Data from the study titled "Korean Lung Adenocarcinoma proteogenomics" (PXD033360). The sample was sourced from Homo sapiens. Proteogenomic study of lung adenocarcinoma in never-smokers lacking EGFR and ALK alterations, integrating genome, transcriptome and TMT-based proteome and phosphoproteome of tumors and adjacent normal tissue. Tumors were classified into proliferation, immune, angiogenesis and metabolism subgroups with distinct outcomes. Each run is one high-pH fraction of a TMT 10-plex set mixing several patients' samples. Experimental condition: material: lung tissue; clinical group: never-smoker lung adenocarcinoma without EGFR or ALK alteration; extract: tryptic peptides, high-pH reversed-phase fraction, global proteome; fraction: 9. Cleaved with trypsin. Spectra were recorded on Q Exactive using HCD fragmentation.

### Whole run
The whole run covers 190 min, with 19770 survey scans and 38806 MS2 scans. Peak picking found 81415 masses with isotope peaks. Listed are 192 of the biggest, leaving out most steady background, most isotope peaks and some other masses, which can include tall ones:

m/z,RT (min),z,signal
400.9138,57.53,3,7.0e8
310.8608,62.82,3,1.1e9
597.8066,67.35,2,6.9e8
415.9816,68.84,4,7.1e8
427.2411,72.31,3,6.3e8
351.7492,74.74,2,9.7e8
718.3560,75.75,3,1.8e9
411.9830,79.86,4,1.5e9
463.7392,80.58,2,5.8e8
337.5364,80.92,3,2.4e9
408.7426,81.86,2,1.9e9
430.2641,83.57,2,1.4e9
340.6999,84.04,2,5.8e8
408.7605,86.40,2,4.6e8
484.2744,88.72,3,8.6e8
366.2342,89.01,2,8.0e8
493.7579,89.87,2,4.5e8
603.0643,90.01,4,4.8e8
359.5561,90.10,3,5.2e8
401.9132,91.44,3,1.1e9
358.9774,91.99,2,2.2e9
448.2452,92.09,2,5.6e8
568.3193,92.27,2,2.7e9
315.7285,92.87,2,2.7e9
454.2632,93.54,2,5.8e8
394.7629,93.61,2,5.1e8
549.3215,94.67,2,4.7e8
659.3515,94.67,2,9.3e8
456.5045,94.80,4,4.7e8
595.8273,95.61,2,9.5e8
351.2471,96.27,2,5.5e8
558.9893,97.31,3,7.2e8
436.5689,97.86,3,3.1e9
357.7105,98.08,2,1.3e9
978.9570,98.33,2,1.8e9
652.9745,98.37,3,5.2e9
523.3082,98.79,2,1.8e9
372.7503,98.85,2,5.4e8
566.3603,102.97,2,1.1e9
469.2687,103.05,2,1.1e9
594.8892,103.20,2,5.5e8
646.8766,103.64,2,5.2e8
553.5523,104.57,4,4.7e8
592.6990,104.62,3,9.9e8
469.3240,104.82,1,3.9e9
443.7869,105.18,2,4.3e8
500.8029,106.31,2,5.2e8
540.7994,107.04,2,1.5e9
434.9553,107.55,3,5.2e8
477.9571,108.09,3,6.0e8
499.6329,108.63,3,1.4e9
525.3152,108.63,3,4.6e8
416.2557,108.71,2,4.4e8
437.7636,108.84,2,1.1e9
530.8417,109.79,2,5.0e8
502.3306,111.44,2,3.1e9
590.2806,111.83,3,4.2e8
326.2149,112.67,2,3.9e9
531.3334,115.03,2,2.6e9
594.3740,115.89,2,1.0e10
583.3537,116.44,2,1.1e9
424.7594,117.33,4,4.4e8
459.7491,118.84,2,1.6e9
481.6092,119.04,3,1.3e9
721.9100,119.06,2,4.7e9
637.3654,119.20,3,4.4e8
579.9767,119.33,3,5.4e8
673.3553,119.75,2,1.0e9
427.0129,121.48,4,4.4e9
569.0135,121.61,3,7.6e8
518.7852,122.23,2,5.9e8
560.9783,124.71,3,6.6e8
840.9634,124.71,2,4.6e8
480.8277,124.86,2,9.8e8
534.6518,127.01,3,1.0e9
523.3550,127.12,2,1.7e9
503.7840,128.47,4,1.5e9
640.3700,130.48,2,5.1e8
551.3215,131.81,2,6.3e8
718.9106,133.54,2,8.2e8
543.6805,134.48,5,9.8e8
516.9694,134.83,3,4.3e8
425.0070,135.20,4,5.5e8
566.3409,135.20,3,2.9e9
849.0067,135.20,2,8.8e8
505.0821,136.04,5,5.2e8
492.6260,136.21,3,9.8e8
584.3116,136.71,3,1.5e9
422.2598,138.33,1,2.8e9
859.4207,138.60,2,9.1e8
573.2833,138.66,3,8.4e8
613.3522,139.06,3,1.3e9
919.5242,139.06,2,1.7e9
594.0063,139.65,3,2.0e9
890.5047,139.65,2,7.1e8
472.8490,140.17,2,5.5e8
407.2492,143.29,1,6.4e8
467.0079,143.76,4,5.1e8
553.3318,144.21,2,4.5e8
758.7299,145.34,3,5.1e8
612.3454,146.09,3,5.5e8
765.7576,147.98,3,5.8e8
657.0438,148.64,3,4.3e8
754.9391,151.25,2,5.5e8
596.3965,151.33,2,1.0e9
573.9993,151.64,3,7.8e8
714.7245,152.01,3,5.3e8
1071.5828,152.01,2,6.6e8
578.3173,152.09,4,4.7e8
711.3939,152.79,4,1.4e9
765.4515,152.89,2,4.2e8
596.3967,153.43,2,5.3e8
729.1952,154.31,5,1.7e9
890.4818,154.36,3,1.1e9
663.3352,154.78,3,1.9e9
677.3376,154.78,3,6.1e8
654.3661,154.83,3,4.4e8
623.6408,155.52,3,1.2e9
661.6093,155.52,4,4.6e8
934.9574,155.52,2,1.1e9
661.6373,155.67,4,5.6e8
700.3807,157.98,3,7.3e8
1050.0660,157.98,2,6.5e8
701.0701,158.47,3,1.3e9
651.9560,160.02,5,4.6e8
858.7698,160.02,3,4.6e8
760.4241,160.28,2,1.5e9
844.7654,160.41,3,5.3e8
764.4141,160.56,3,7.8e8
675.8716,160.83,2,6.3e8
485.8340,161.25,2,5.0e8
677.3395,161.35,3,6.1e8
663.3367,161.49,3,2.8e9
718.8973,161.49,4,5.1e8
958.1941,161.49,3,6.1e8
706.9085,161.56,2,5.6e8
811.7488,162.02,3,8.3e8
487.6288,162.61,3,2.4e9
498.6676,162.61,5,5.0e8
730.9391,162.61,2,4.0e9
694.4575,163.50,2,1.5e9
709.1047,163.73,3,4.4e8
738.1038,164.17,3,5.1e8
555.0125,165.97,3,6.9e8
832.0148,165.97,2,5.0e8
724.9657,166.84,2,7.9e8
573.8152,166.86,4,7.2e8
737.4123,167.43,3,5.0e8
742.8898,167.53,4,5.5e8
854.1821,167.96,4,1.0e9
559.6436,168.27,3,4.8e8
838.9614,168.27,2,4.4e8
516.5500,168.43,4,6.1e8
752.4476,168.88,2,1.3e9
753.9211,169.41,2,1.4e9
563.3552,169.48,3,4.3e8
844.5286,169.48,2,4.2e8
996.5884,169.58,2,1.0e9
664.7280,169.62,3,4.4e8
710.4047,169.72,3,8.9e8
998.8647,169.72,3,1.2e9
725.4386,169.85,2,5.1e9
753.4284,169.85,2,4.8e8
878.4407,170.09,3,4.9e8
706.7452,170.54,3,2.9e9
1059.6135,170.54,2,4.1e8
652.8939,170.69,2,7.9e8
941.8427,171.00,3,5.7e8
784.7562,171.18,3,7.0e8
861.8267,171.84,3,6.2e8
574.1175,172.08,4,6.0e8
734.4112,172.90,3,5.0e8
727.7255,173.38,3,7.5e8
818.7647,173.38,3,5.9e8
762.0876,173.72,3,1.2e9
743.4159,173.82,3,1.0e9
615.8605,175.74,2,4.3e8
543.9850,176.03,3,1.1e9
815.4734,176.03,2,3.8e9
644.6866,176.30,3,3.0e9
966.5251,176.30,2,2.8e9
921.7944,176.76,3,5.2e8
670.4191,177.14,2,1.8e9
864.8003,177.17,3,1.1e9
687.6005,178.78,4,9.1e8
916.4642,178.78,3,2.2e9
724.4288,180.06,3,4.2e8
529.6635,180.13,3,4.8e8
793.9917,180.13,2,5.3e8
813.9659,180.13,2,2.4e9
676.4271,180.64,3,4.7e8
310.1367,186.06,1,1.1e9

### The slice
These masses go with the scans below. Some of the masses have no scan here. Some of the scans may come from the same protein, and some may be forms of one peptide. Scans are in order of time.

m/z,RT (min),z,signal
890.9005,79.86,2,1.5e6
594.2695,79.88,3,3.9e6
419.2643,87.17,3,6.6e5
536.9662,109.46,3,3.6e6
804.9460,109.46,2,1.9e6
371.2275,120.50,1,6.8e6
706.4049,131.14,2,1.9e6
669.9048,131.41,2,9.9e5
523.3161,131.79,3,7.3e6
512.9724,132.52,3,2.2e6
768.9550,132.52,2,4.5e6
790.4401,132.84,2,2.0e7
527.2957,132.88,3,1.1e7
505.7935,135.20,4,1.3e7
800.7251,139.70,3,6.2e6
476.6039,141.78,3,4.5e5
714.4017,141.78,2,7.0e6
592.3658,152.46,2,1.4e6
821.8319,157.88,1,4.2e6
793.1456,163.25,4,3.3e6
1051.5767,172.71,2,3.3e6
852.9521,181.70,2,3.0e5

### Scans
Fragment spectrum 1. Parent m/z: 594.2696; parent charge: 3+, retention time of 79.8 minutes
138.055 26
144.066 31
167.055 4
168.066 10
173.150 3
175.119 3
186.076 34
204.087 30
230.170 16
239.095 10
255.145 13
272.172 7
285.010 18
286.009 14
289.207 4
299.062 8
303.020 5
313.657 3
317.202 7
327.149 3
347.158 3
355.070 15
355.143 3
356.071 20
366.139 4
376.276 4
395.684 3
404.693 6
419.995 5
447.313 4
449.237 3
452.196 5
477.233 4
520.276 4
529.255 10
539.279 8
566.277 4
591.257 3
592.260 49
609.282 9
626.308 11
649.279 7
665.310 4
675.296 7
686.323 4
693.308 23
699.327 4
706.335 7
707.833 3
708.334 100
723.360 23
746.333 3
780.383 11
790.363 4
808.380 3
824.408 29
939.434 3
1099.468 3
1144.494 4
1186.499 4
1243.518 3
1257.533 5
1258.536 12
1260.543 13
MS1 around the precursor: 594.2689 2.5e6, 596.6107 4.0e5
First choice: (tmt)-SC(cam)DTPPPC(cam)PR, carrying O-linked sugar of composition HexNAc1Hex1 (+365.132 Da) at an undetermined site [high]
Protein: Immunoglobulin heavy constant gamma 3 (IGHG3, P01860)
Assigned peaks:
HexNAc fragment 138.055
HexNAc fragment 144.066
HexNAc-2H2O 168.066
y1+ 175.119
HexNAc-H2O 186.076
HexNAc 204.087
whole tag 230.170
y2-NH3+ 255.145
y2+ 272.172
a1+ 289.207
y5++ 313.657
b1+ 317.202
int. PPC(cam) 355.143
HexHexNAc 366.139
a2+ 449.237
int. PPPC(cam) 452.196
b2+ 477.233
y4+ 529.255
b3+ 592.260
y5-NH3+ 609.282
y5+ 626.308
a4+ 665.310
b4-H2O+ 675.296
b4+ 693.308
y6-NH3+ 706.335
Y0++ 708.334
y6+ 723.360
b5+ 790.363
y7+ 824.408
y8+ 939.434
y9+ 1099.468
b8+ 1144.494

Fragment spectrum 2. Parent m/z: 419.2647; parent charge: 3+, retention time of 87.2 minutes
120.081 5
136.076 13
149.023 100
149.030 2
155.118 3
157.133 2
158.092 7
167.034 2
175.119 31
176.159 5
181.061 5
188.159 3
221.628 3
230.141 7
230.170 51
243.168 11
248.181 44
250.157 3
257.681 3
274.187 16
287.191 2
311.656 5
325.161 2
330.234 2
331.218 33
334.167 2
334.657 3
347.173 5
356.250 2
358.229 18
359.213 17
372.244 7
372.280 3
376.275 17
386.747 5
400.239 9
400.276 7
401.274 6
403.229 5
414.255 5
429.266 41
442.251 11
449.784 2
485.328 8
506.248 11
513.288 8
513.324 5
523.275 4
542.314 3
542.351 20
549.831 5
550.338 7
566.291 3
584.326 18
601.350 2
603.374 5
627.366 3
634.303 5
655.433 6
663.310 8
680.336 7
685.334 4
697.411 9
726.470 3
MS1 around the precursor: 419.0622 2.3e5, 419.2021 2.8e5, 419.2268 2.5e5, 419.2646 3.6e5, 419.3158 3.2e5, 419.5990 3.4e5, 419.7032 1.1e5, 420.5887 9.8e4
First choice: (tmt)-QAILAAQRR [very high]
Protein: Endothelial differentiation-related factor 1 (EDF1, O60869)
Assigned peaks:
y1-NH3+ 158.092
y1+ 175.119
y3-NH3++ 221.628
y3++ 230.141
whole tag 230.170
a1+ 330.234
y2+ 331.218
b1+ 358.229
a2+ 401.274
b2+ 429.266
y3-NH3+ 442.251
y8++ 449.784
y4-NH3+ 513.288
b3+ 542.351
y5-NH3+ 584.326
y5+ 601.350
b4+ 655.433
y6-NH3+ 697.411
b5+ 726.470

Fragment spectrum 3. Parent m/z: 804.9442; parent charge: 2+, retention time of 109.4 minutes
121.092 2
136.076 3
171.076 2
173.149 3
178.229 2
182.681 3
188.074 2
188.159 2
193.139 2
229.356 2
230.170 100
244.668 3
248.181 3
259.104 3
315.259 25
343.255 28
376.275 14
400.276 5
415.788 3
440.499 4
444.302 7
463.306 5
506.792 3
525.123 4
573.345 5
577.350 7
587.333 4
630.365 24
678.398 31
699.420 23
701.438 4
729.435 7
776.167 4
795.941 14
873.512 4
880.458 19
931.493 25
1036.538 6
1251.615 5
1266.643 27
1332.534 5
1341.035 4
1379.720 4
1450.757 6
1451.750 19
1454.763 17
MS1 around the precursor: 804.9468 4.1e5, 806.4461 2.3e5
First choice: (tmt)-ITEGVSDTNSK(tmt) [very high]
Protein: Ubiquitin-conjugating enzyme E2 variant 3 (UEVLD, Q8IX04)
Assigned peaks:
whole tag 230.170
a1+ 315.259
b1+ 343.255
y1+ 376.275
b2+ 444.302
y2+ 463.306
b3+ 573.345
y3+ 577.350
b4+ 630.365
y4+ 678.398
a5+ 701.438
b5+ 729.435
parent-H2O++ 795.941
y6+ 880.458
b7+ 931.493
y8+ 1036.538
y10+ 1266.643

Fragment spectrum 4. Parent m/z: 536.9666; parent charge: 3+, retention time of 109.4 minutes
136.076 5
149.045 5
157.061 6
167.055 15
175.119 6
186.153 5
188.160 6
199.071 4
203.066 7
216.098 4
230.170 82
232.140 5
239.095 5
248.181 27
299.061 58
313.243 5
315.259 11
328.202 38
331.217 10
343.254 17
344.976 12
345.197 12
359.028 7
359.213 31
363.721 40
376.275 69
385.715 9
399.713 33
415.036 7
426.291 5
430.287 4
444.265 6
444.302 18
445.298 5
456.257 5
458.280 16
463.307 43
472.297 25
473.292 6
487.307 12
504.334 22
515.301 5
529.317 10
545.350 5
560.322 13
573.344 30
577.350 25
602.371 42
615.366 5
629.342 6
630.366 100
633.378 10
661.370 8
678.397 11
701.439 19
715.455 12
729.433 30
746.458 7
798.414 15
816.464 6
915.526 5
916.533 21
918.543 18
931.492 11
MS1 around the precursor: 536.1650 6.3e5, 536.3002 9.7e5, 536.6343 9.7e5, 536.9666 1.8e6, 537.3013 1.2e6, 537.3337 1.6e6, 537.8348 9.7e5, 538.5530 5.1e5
Same neutral mass as scan 3, at another charge and at about the same time. Recurring here: scan 3's b3+, b4+, b5+, b7+, y1+, y2+, y3+ and y4+.
First choice: (tmt)-ITEGVSDTNSK(tmt) [very high]
Protein: Ubiquitin-conjugating enzyme E2 variant 3 (UEVLD, Q8IX04)
Assigned peaks:
whole tag 230.170
a1+ 315.259
b1+ 343.254
y1+ 376.275
b2-H2O+ 426.291
b2+ 444.302
y2-H2O+ 445.298
y2+ 463.307
a3+ 545.350
y3-NH3+ 560.322
b3+ 573.344
y3+ 577.350
a4+ 602.371
b4+ 630.366
y4-NH3+ 661.370
y4+ 678.397
a5+ 701.439
b5+ 729.433
b6+ 816.464
b7+ 931.492

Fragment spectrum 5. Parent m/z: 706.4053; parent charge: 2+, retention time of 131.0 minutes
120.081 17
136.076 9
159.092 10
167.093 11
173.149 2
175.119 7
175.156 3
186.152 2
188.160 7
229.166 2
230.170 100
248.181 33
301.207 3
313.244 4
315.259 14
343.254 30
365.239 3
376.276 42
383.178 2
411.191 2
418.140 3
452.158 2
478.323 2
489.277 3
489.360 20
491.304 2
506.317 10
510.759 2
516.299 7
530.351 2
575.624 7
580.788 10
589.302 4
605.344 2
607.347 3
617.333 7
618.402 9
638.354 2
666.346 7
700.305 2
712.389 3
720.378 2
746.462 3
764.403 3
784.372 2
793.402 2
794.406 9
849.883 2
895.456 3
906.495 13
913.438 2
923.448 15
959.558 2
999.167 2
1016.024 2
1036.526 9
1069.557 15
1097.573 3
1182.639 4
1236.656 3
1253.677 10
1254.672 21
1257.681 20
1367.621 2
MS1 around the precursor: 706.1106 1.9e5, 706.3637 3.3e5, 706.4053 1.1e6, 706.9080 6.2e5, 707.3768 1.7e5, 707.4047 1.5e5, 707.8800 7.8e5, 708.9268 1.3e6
First choice: (tmt)-LYC(cam)QELK(tmt) [very high]
Protein: Guanine nucleotide-binding protein-like 3 (GNL3, Q9BVP2)
Assigned peaks:
Y immonium 136.076
whole tag 230.170
a1+ 315.259
b1+ 343.254
y1+ 376.276
int. C(cam)QE 418.140
int. YC(cam)Q 452.158
a2+ 478.323
y2+ 489.360
b2+ 506.317
y3+ 618.402
a3+ 638.354
b3+ 666.346
y4+ 746.462
b4+ 794.406
a5+ 895.456
y5+ 906.495
b5+ 923.448
b6+ 1036.526
y6+ 1069.557

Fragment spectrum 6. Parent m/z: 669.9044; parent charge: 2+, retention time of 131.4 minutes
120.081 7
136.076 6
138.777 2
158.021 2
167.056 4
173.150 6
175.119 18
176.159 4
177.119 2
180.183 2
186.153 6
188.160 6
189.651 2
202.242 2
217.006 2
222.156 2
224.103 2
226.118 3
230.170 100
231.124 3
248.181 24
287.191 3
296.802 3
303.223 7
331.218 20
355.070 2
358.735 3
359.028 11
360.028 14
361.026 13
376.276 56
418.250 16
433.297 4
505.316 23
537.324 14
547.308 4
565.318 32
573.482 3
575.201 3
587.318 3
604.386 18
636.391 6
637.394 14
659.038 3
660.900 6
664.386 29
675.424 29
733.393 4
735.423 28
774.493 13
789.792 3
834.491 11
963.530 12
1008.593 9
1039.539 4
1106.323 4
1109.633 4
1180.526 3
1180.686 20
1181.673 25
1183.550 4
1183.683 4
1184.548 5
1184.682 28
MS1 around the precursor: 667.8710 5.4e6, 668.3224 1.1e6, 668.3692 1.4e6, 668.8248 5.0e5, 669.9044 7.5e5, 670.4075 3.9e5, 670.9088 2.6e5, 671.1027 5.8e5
First choice: (tmt)-TSFVAVEK(tmt) [very high]
Protein: Protein mono-ADP-ribosyltransferase PARP4 (PARP4, Q9UKK3)
Assigned peaks:
F immonium 120.081
whole tag 230.170
a1+ 303.223
b1+ 331.218
y1+ 376.276
b2+ 418.250
y2+ 505.316
a3+ 537.324
b3-H2O+ 547.308
b3+ 565.318
y3+ 604.386
a4+ 636.391
parent-H2O++ 660.900
b4+ 664.386
y4+ 675.424
b5+ 735.423
y5+ 774.493
b6+ 834.491
b7+ 963.530
y7+ 1008.593

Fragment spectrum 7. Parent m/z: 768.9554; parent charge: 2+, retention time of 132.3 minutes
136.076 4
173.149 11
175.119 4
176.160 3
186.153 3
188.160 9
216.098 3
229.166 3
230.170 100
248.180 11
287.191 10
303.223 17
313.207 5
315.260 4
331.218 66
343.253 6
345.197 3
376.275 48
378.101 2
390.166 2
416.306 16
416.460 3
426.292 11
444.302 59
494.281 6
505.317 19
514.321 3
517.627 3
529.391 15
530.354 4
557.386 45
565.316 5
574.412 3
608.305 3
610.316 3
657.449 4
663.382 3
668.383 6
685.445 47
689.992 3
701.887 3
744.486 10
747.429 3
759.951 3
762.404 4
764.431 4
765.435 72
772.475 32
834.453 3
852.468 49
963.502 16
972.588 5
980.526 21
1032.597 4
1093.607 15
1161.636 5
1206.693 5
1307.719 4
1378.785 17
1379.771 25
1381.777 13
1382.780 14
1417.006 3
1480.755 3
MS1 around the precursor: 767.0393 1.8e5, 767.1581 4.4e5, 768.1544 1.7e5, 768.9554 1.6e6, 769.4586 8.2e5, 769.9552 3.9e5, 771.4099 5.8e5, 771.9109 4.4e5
First choice: (tmt)-TIIQSPYEK(tmt) [very high]
Protein: Beta-1-syntrophin (SNTB1, Q13884)
Assigned peaks:
Y immonium 136.076
int. QS 216.098
whole tag 230.170
a1+ 303.223
b1+ 331.218
y1+ 376.275
int. PYE 390.166
a2+ 416.306
b2-H2O+ 426.292
b2+ 444.302
y2+ 505.317
a3+ 529.391
b3+ 557.386
a4+ 657.449
y3+ 668.383
b4+ 685.445
a5+ 744.486
y4-H2O+ 747.429
parent-H2O++ 759.951
y4+ 765.435
b5+ 772.475
y5-H2O+ 834.453
y5+ 852.468
y6-NH3+ 963.502
y6+ 980.526
b7+ 1032.597
y7+ 1093.607
b8+ 1161.636
y8+ 1206.693

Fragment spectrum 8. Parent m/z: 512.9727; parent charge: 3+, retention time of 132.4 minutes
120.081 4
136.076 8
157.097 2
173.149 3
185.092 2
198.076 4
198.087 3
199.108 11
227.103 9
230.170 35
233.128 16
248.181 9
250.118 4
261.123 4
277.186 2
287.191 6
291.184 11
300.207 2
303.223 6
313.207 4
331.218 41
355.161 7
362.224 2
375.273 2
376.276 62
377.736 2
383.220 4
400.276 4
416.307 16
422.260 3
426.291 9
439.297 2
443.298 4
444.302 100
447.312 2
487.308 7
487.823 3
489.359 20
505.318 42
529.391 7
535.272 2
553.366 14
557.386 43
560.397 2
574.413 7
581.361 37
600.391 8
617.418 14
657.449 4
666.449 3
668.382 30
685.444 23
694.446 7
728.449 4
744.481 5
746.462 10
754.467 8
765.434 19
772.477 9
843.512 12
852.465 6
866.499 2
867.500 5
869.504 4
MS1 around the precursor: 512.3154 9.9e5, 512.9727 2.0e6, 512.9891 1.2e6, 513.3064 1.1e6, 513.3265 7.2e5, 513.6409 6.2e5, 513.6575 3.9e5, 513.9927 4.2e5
Same neutral mass as scan 7, in a different charge state and at about the same time. The peaks in common include scan 7's b3+, b4+, b5+, y1+, y2+, y3+, y4+ and y5+.
First choice: (tmt)-TIIQSPYEK(tmt) [very high]
Protein: Beta-1-syntrophin (SNTB1, Q13884)
Assigned peaks:
Y immonium 136.076
int. SP-CO 157.097
int. SP 185.092
whole tag 230.170
int. PY-CO 233.128
int. PY 261.123
a1+ 303.223
b1+ 331.218
y1+ 376.276
y4++ 383.220
a2+ 416.307
b2-H2O+ 426.291
b2+ 444.302
y2-H2O+ 487.308
y2+ 505.318
a3+ 529.391
b3+ 557.386
a4+ 657.449
y3+ 668.382
b4+ 685.444
a5+ 744.481
b5-H2O+ 754.467
y4+ 765.434
b5+ 772.477
y5+ 852.465

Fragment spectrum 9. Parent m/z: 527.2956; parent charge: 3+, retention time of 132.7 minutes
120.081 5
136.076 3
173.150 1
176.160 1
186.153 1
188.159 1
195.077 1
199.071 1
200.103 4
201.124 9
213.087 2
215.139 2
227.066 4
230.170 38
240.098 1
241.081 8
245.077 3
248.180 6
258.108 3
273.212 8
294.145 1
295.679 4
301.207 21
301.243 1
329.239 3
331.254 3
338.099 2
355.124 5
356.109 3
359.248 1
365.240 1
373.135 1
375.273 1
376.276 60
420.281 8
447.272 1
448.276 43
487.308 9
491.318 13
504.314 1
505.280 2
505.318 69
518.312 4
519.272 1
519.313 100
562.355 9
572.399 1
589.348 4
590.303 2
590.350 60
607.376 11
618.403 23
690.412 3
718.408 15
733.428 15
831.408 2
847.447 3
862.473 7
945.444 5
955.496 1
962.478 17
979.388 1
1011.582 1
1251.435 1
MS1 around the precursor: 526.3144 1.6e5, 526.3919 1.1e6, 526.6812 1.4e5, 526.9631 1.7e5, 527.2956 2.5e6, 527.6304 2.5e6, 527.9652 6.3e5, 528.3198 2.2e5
First choice: (tmt)-AFAAQEDLEK(tmt) [very high]
Protein: Radixin (RDX, P35241)
Assigned peaks:
F immonium 120.081
int. AQ 200.103
int. ED-H2O 227.066
whole tag 230.170
int. QE-H2O 240.098
int. ED 245.077
int. QE 258.108
a1+ 273.212
b1+ 301.207
int. QED-H2O 355.124
y1-NH3+ 359.248
int. QED 373.135
y1+ 376.276
a2+ 420.281
b2+ 448.276
y2-H2O+ 487.308
a3+ 491.318
y2+ 505.318
b3+ 519.313
a4+ 562.355
b4+ 590.350
y3+ 618.403
a5+ 690.412
b5+ 718.408
y4+ 733.428
b6+ 847.447
y5+ 862.473
b7-NH3+ 945.444
b7+ 962.478

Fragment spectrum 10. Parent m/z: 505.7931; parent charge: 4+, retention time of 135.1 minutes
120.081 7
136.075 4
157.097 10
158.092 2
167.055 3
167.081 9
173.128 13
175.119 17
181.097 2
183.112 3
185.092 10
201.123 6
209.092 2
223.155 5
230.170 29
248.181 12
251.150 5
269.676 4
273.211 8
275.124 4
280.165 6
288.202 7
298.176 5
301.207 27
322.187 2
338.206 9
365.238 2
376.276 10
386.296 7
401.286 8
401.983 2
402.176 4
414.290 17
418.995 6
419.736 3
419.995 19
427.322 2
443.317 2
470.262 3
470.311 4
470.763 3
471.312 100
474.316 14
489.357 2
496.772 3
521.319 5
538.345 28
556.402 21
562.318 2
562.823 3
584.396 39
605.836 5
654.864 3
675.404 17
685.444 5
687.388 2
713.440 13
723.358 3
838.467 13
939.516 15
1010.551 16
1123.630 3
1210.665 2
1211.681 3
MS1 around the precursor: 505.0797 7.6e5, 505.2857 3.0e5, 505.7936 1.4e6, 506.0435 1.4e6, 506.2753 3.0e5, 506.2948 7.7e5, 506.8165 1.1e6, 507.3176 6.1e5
First choice: (tmt)-AIGIEPSLATYHHIIR [very high]
Protein: Small ribosomal subunit protein mS39 (PTCD3, Q96EY7)
Assigned peaks:
Y immonium 136.075
int. PS-CO 157.097
y1-NH3+ 158.092
int. PS-H2O 167.081
int. SL-CO 173.128
y1+ 175.119
int. SL-H2O 183.112
int. PS 185.092
int. SL 201.123
int. HI-CO 223.155
whole tag 230.170
int. HI 251.150
y4++ 269.676
a1+ 273.211
int. HH 275.124
int. PSL-H2O 280.165
y2+ 288.202
int. PSL 298.176
b1+ 301.207
y5++ 338.206
a2+ 386.296
y3+ 401.286
int. TYH 402.176
b2+ 414.290
y6++ 419.736
a3+ 443.317
y7++ 470.262
y7++ M+1 470.763
b3+ 471.312
y8-H2O++ 496.772
y4-NH3+ 521.319
y4+ 538.345
a4+ 556.402
y9++ 562.318
b4+ 584.396
y10++ 605.836
y5+ 675.404
a5+ 685.444
b5+ 713.440
y6+ 838.467
y7+ 939.516
y8+ 1010.551
y9+ 1123.630
y10+ 1210.665

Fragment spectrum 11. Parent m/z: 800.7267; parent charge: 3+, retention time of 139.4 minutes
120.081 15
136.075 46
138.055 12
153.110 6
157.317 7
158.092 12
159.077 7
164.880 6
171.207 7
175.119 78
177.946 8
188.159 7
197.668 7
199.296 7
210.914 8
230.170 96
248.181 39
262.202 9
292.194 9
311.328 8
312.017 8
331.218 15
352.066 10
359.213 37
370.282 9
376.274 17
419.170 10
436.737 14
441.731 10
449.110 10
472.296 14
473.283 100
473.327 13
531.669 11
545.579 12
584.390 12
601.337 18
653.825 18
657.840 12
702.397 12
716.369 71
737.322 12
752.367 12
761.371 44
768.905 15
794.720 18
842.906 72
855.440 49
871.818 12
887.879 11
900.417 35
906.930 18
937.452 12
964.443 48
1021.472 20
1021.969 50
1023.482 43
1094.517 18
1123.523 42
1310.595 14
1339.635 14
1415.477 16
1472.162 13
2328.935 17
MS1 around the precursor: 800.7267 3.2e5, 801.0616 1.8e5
First choice: (tmt)-ELEDRFASEASGYQDNIAR [very high]
Protein: Desmin (DES, P17661)
Assigned peaks:
F immonium 120.081
Y immonium 136.075
y1-NH3+ 158.092
int. AS 159.077
y1+ 175.119
whole tag 230.170
a1+ 331.218
b1+ 359.213
b5++ 436.737
b2+ 472.296
y4+ 473.283
b3+ 601.337
b9++ 653.825
b4+ 716.369
b12-H2O++ 752.367
b12++ 761.371
parent-H2O+++ 794.720
b13++ 842.906
b5-NH3+ 855.440
y16++ 900.417
b14++ 906.930
b15++ 964.443
b16++ 1021.472
y9+ 1023.482
y10+ 1094.517
y12+ 1310.595

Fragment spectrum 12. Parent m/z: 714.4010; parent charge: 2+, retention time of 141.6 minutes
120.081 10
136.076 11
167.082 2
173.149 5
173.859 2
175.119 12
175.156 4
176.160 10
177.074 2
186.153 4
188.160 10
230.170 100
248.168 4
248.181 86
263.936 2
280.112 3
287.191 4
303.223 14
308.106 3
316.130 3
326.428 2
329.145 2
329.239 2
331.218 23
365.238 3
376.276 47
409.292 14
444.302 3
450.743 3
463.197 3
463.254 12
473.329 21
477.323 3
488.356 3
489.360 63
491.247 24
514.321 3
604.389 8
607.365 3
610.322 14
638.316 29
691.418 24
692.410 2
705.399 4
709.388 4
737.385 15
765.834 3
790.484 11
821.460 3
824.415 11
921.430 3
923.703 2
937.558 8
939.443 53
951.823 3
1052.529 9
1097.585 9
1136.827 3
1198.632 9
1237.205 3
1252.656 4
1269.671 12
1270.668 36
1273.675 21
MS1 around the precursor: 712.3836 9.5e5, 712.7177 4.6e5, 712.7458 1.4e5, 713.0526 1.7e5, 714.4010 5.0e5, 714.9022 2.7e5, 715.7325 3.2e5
First choice: (tmt)-TC(cam)FVSDLK(tmt) [very high]
Protein: Actin-related protein 10 (ACTR10, Q9NZ32)
Assigned peaks:
F immonium 120.081
whole tag 230.170
int. C(cam)F-CO 280.112
a1+ 303.223
int. C(cam)F 308.106
b1+ 331.218
y1+ 376.276
a2+ 463.254
y2+ 489.360
b2+ 491.247
y3+ 604.389
a3+ 610.322
b3+ 638.316
y4+ 691.418
parent-H2O++ 705.399
a4+ 709.388
b4+ 737.385
y5+ 790.484
b5+ 824.415
b6-H2O+ 921.430
y6+ 937.558
b6+ 939.443
b7+ 1052.529
y7+ 1097.585

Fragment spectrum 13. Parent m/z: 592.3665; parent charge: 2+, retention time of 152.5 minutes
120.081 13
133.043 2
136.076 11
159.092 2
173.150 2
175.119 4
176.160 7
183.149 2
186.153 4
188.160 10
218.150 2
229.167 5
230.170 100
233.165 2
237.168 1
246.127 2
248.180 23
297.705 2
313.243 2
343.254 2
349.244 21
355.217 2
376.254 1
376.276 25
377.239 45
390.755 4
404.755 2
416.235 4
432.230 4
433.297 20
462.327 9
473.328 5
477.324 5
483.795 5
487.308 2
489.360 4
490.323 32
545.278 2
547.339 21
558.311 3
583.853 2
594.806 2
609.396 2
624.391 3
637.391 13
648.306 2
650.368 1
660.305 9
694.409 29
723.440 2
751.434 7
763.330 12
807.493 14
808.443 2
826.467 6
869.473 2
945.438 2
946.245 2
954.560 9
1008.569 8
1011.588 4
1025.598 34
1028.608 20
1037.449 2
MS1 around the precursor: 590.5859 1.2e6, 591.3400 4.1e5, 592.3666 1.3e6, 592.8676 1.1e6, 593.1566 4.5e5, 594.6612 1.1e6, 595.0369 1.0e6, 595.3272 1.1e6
First choice: (tmt)-FIGFGGK(tmt) [very high]
Protein: Ribokinase (RBKS, Q9H477)
Assigned peaks:
F immonium 120.081
whole tag 230.170
a1+ 349.244
y1+ 376.276
b1+ 377.239
y2+ 433.297
a2+ 462.327
b2+ 490.323
b3+ 547.339
parent-NH3++ 583.853
y4+ 637.391
b4+ 694.409
a5+ 723.440
b5+ 751.434
y6+ 807.493

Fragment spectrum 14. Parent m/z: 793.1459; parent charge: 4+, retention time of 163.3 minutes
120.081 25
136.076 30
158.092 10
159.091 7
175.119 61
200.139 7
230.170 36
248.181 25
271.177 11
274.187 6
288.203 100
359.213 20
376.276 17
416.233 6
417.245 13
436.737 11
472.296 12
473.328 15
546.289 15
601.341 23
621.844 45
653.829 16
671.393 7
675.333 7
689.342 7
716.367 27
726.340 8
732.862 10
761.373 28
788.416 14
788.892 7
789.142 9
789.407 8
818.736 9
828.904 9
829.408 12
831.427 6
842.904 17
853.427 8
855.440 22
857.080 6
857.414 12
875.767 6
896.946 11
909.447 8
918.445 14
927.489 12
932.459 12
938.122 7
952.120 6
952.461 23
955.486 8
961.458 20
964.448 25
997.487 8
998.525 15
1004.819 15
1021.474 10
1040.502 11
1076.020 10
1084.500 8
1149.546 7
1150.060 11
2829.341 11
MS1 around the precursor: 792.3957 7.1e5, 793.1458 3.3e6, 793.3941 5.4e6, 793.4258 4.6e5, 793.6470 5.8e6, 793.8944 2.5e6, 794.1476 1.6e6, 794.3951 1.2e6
Against scan 11, the neutral mass is about 769.40 Da heavier. The peaks in common include that scan's b4+, b5++, b9++, b12++, b13++, b15++, b16++ and y1+.
First choice: (tmt)-ELEDRFASEASGYQDNIARLEEEIR [very high]
Protein: Desmin (DES, P17661)
Assigned peaks:
F immonium 120.081
Y immonium 136.076
y1-NH3+ 158.092
y1+ 175.119
whole tag 230.170
y2-NH3+ 271.177
y2+ 288.203
b1+ 359.213
y3+ 417.245
b5++ 436.737
b2+ 472.296
y4+ 546.289
b3+ 601.341
y10++ 621.844
b9++ 653.829
y5+ 675.333
b10++ 689.342
b4+ 716.367
b11++ 732.862
b12++ 761.373
y6+ 788.416
parent-NH3++++ 788.892
parent-NH3++++ M+1 789.142
y21+++ 818.736
b13++ 842.904
y14++ 853.427
b5-NH3+ 855.440
y22+++ 857.080
y22+++ M+1 857.414
y15++ 896.946
b22+++ 918.445
y7-NH3+ 927.489
y16++ 932.459
b23+++ 961.458
b15++ 964.448
y8-NH3+ 998.525
b16++ 1021.474
y18++ 1040.502
y19++ 1076.020
y20++ 1149.546

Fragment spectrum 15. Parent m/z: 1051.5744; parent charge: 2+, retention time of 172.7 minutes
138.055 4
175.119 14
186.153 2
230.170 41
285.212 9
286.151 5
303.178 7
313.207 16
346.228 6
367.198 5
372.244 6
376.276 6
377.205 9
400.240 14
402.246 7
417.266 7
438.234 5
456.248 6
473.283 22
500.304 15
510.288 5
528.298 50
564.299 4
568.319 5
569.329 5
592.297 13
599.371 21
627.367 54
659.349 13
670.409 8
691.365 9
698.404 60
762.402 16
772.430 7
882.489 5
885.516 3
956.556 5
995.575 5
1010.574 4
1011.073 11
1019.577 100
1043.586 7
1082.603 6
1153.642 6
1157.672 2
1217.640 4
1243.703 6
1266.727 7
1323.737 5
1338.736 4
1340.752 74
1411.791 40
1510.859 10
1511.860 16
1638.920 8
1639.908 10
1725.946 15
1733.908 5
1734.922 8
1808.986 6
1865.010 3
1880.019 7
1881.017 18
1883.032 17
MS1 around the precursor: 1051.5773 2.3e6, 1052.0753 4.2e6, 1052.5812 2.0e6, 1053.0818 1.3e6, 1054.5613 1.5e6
First choice: (tmt)-M(ox)SQVAPSLSALIGEAVGAR [very high]
Protein: Nucleolar protein 56 (NOP56, O00567)
Assigned peaks:
y1+ 175.119
whole tag 230.170
y3-NH3+ 286.151
y3+ 303.178
b1+ 377.205
b2-CH4SO+ 400.240
y4+ 402.246
int. PSLSA 456.248
y5+ 473.283
b3-CH4SO+ 528.298
a3+ 564.299
int. PSLSAL 569.329
b3+ 592.297
b4-CH4SO+ 627.367
y7+ 659.349
b4+ 691.365
b5-CH4SO+ 698.404
b5+ 762.402
y8+ 772.430
b7-CH4SO+ 882.489
y9+ 885.516
y10+ 956.556
b8-CH4SO+ 995.575
parent-CH4SO++ 1019.577
y11+ 1043.586
b9-CH4SO+ 1082.603
b10-CH4SO+ 1153.642
b10+ 1217.640
y13+ 1243.703
b11-CH4SO+ 1266.727
y14-NH3+ 1323.737
y14+ 1340.752
y15+ 1411.791
y16+ 1510.859
y16+ M+1 1511.860
y17+ 1638.920
y18+ 1725.946

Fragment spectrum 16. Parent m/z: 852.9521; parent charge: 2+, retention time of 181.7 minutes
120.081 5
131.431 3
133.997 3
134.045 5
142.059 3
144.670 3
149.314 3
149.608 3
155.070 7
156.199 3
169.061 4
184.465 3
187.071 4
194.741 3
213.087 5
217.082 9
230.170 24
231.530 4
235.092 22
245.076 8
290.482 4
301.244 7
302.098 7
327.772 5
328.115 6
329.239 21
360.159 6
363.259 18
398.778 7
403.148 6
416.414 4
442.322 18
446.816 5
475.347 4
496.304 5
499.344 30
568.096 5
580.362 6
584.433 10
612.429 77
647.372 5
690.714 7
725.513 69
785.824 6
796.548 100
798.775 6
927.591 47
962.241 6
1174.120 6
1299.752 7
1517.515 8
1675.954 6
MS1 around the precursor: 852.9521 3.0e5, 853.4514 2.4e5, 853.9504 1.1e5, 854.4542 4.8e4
First choice: (tmt)-VLGILAMIDEGETD [very high]
Protein: Inorganic pyrophosphatase (PPA1, Q15181)
Assigned peaks:
y1+ 134.045
int. EG-H2O 169.061
int. EG 187.071
y2-H2O+ 217.082
whole tag 230.170
y2+ 235.092
int. DE 245.076
a1+ 301.244
int. DEG 302.098
b1+ 329.239
int. MID 360.159
y4-H2O+ 403.148
b2+ 442.322
b3+ 499.344
a4+ 584.433
b4+ 612.429
b5+ 725.513
b6+ 796.548
b7+ 927.591

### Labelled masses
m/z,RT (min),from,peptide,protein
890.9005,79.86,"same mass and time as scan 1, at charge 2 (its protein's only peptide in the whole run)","(tmt)-SC(cam)DTPPPC(cam)PR plus O-linked sugar of composition HexNAc1Hex1 (+365.132 Da), site not determined",IGHG3 (rests on one peptide)
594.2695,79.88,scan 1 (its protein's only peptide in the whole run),(tmt)-SC(cam)DTPPPC(cam)PR with O-linked sugar of composition HexNAc1Hex1 (+365.132 Da); the site is not settled,IGHG3 (rests on one peptide)
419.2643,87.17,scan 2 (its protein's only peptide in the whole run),(tmt)-QAILAAQRR,EDF1 (rests on one peptide)
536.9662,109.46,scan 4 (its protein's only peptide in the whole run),(tmt)-ITEGVSDTNSK(tmt),UEVLD (rests on one peptide)
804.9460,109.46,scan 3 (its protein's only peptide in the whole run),(tmt)-ITEGVSDTNSK(tmt),UEVLD (rests on one peptide)
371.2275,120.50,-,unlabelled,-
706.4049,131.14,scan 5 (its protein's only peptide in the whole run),(tmt)-LYC(cam)QELK(tmt),GNL3 (rests on one peptide)
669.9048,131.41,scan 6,(tmt)-TSFVAVEK(tmt),PARP4
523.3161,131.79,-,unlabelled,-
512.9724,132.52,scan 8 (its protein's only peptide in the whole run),(tmt)-TIIQSPYEK(tmt),SNTB1 (rests on one peptide)
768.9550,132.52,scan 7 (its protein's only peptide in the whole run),(tmt)-TIIQSPYEK(tmt),SNTB1 (rests on one peptide)
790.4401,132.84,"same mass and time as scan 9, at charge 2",(tmt)-AFAAQEDLEK(tmt),RDX
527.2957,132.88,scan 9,(tmt)-AFAAQEDLEK(tmt),RDX
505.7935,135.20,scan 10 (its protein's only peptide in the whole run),(tmt)-AIGIEPSLATYHHIIR,PTCD3 (rests on one peptide)
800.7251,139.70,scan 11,(tmt)-ELEDRFASEASGYQDNIAR,DES
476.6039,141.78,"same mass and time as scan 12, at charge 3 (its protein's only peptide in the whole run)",(tmt)-TC(cam)FVSDLK(tmt),ACTR10 (rests on one peptide)
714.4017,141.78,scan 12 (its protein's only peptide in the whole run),(tmt)-TC(cam)FVSDLK(tmt),ACTR10 (rests on one peptide)
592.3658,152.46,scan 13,(tmt)-FIGFGGK(tmt),RBKS
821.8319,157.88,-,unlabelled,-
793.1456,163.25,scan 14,(tmt)-ELEDRFASEASGYQDNIARLEEEIR,DES
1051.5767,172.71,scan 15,(tmt)-M(ox)SQVAPSLSALIGEAVGAR,NOP56
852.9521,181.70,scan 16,(tmt)-VLGILAMIDEGETD,PPA1

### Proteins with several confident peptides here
- Scans 11 and 14: 2 peptides of Desmin (DES, P17661). These scans cover residues 351-375 of its 470 residues.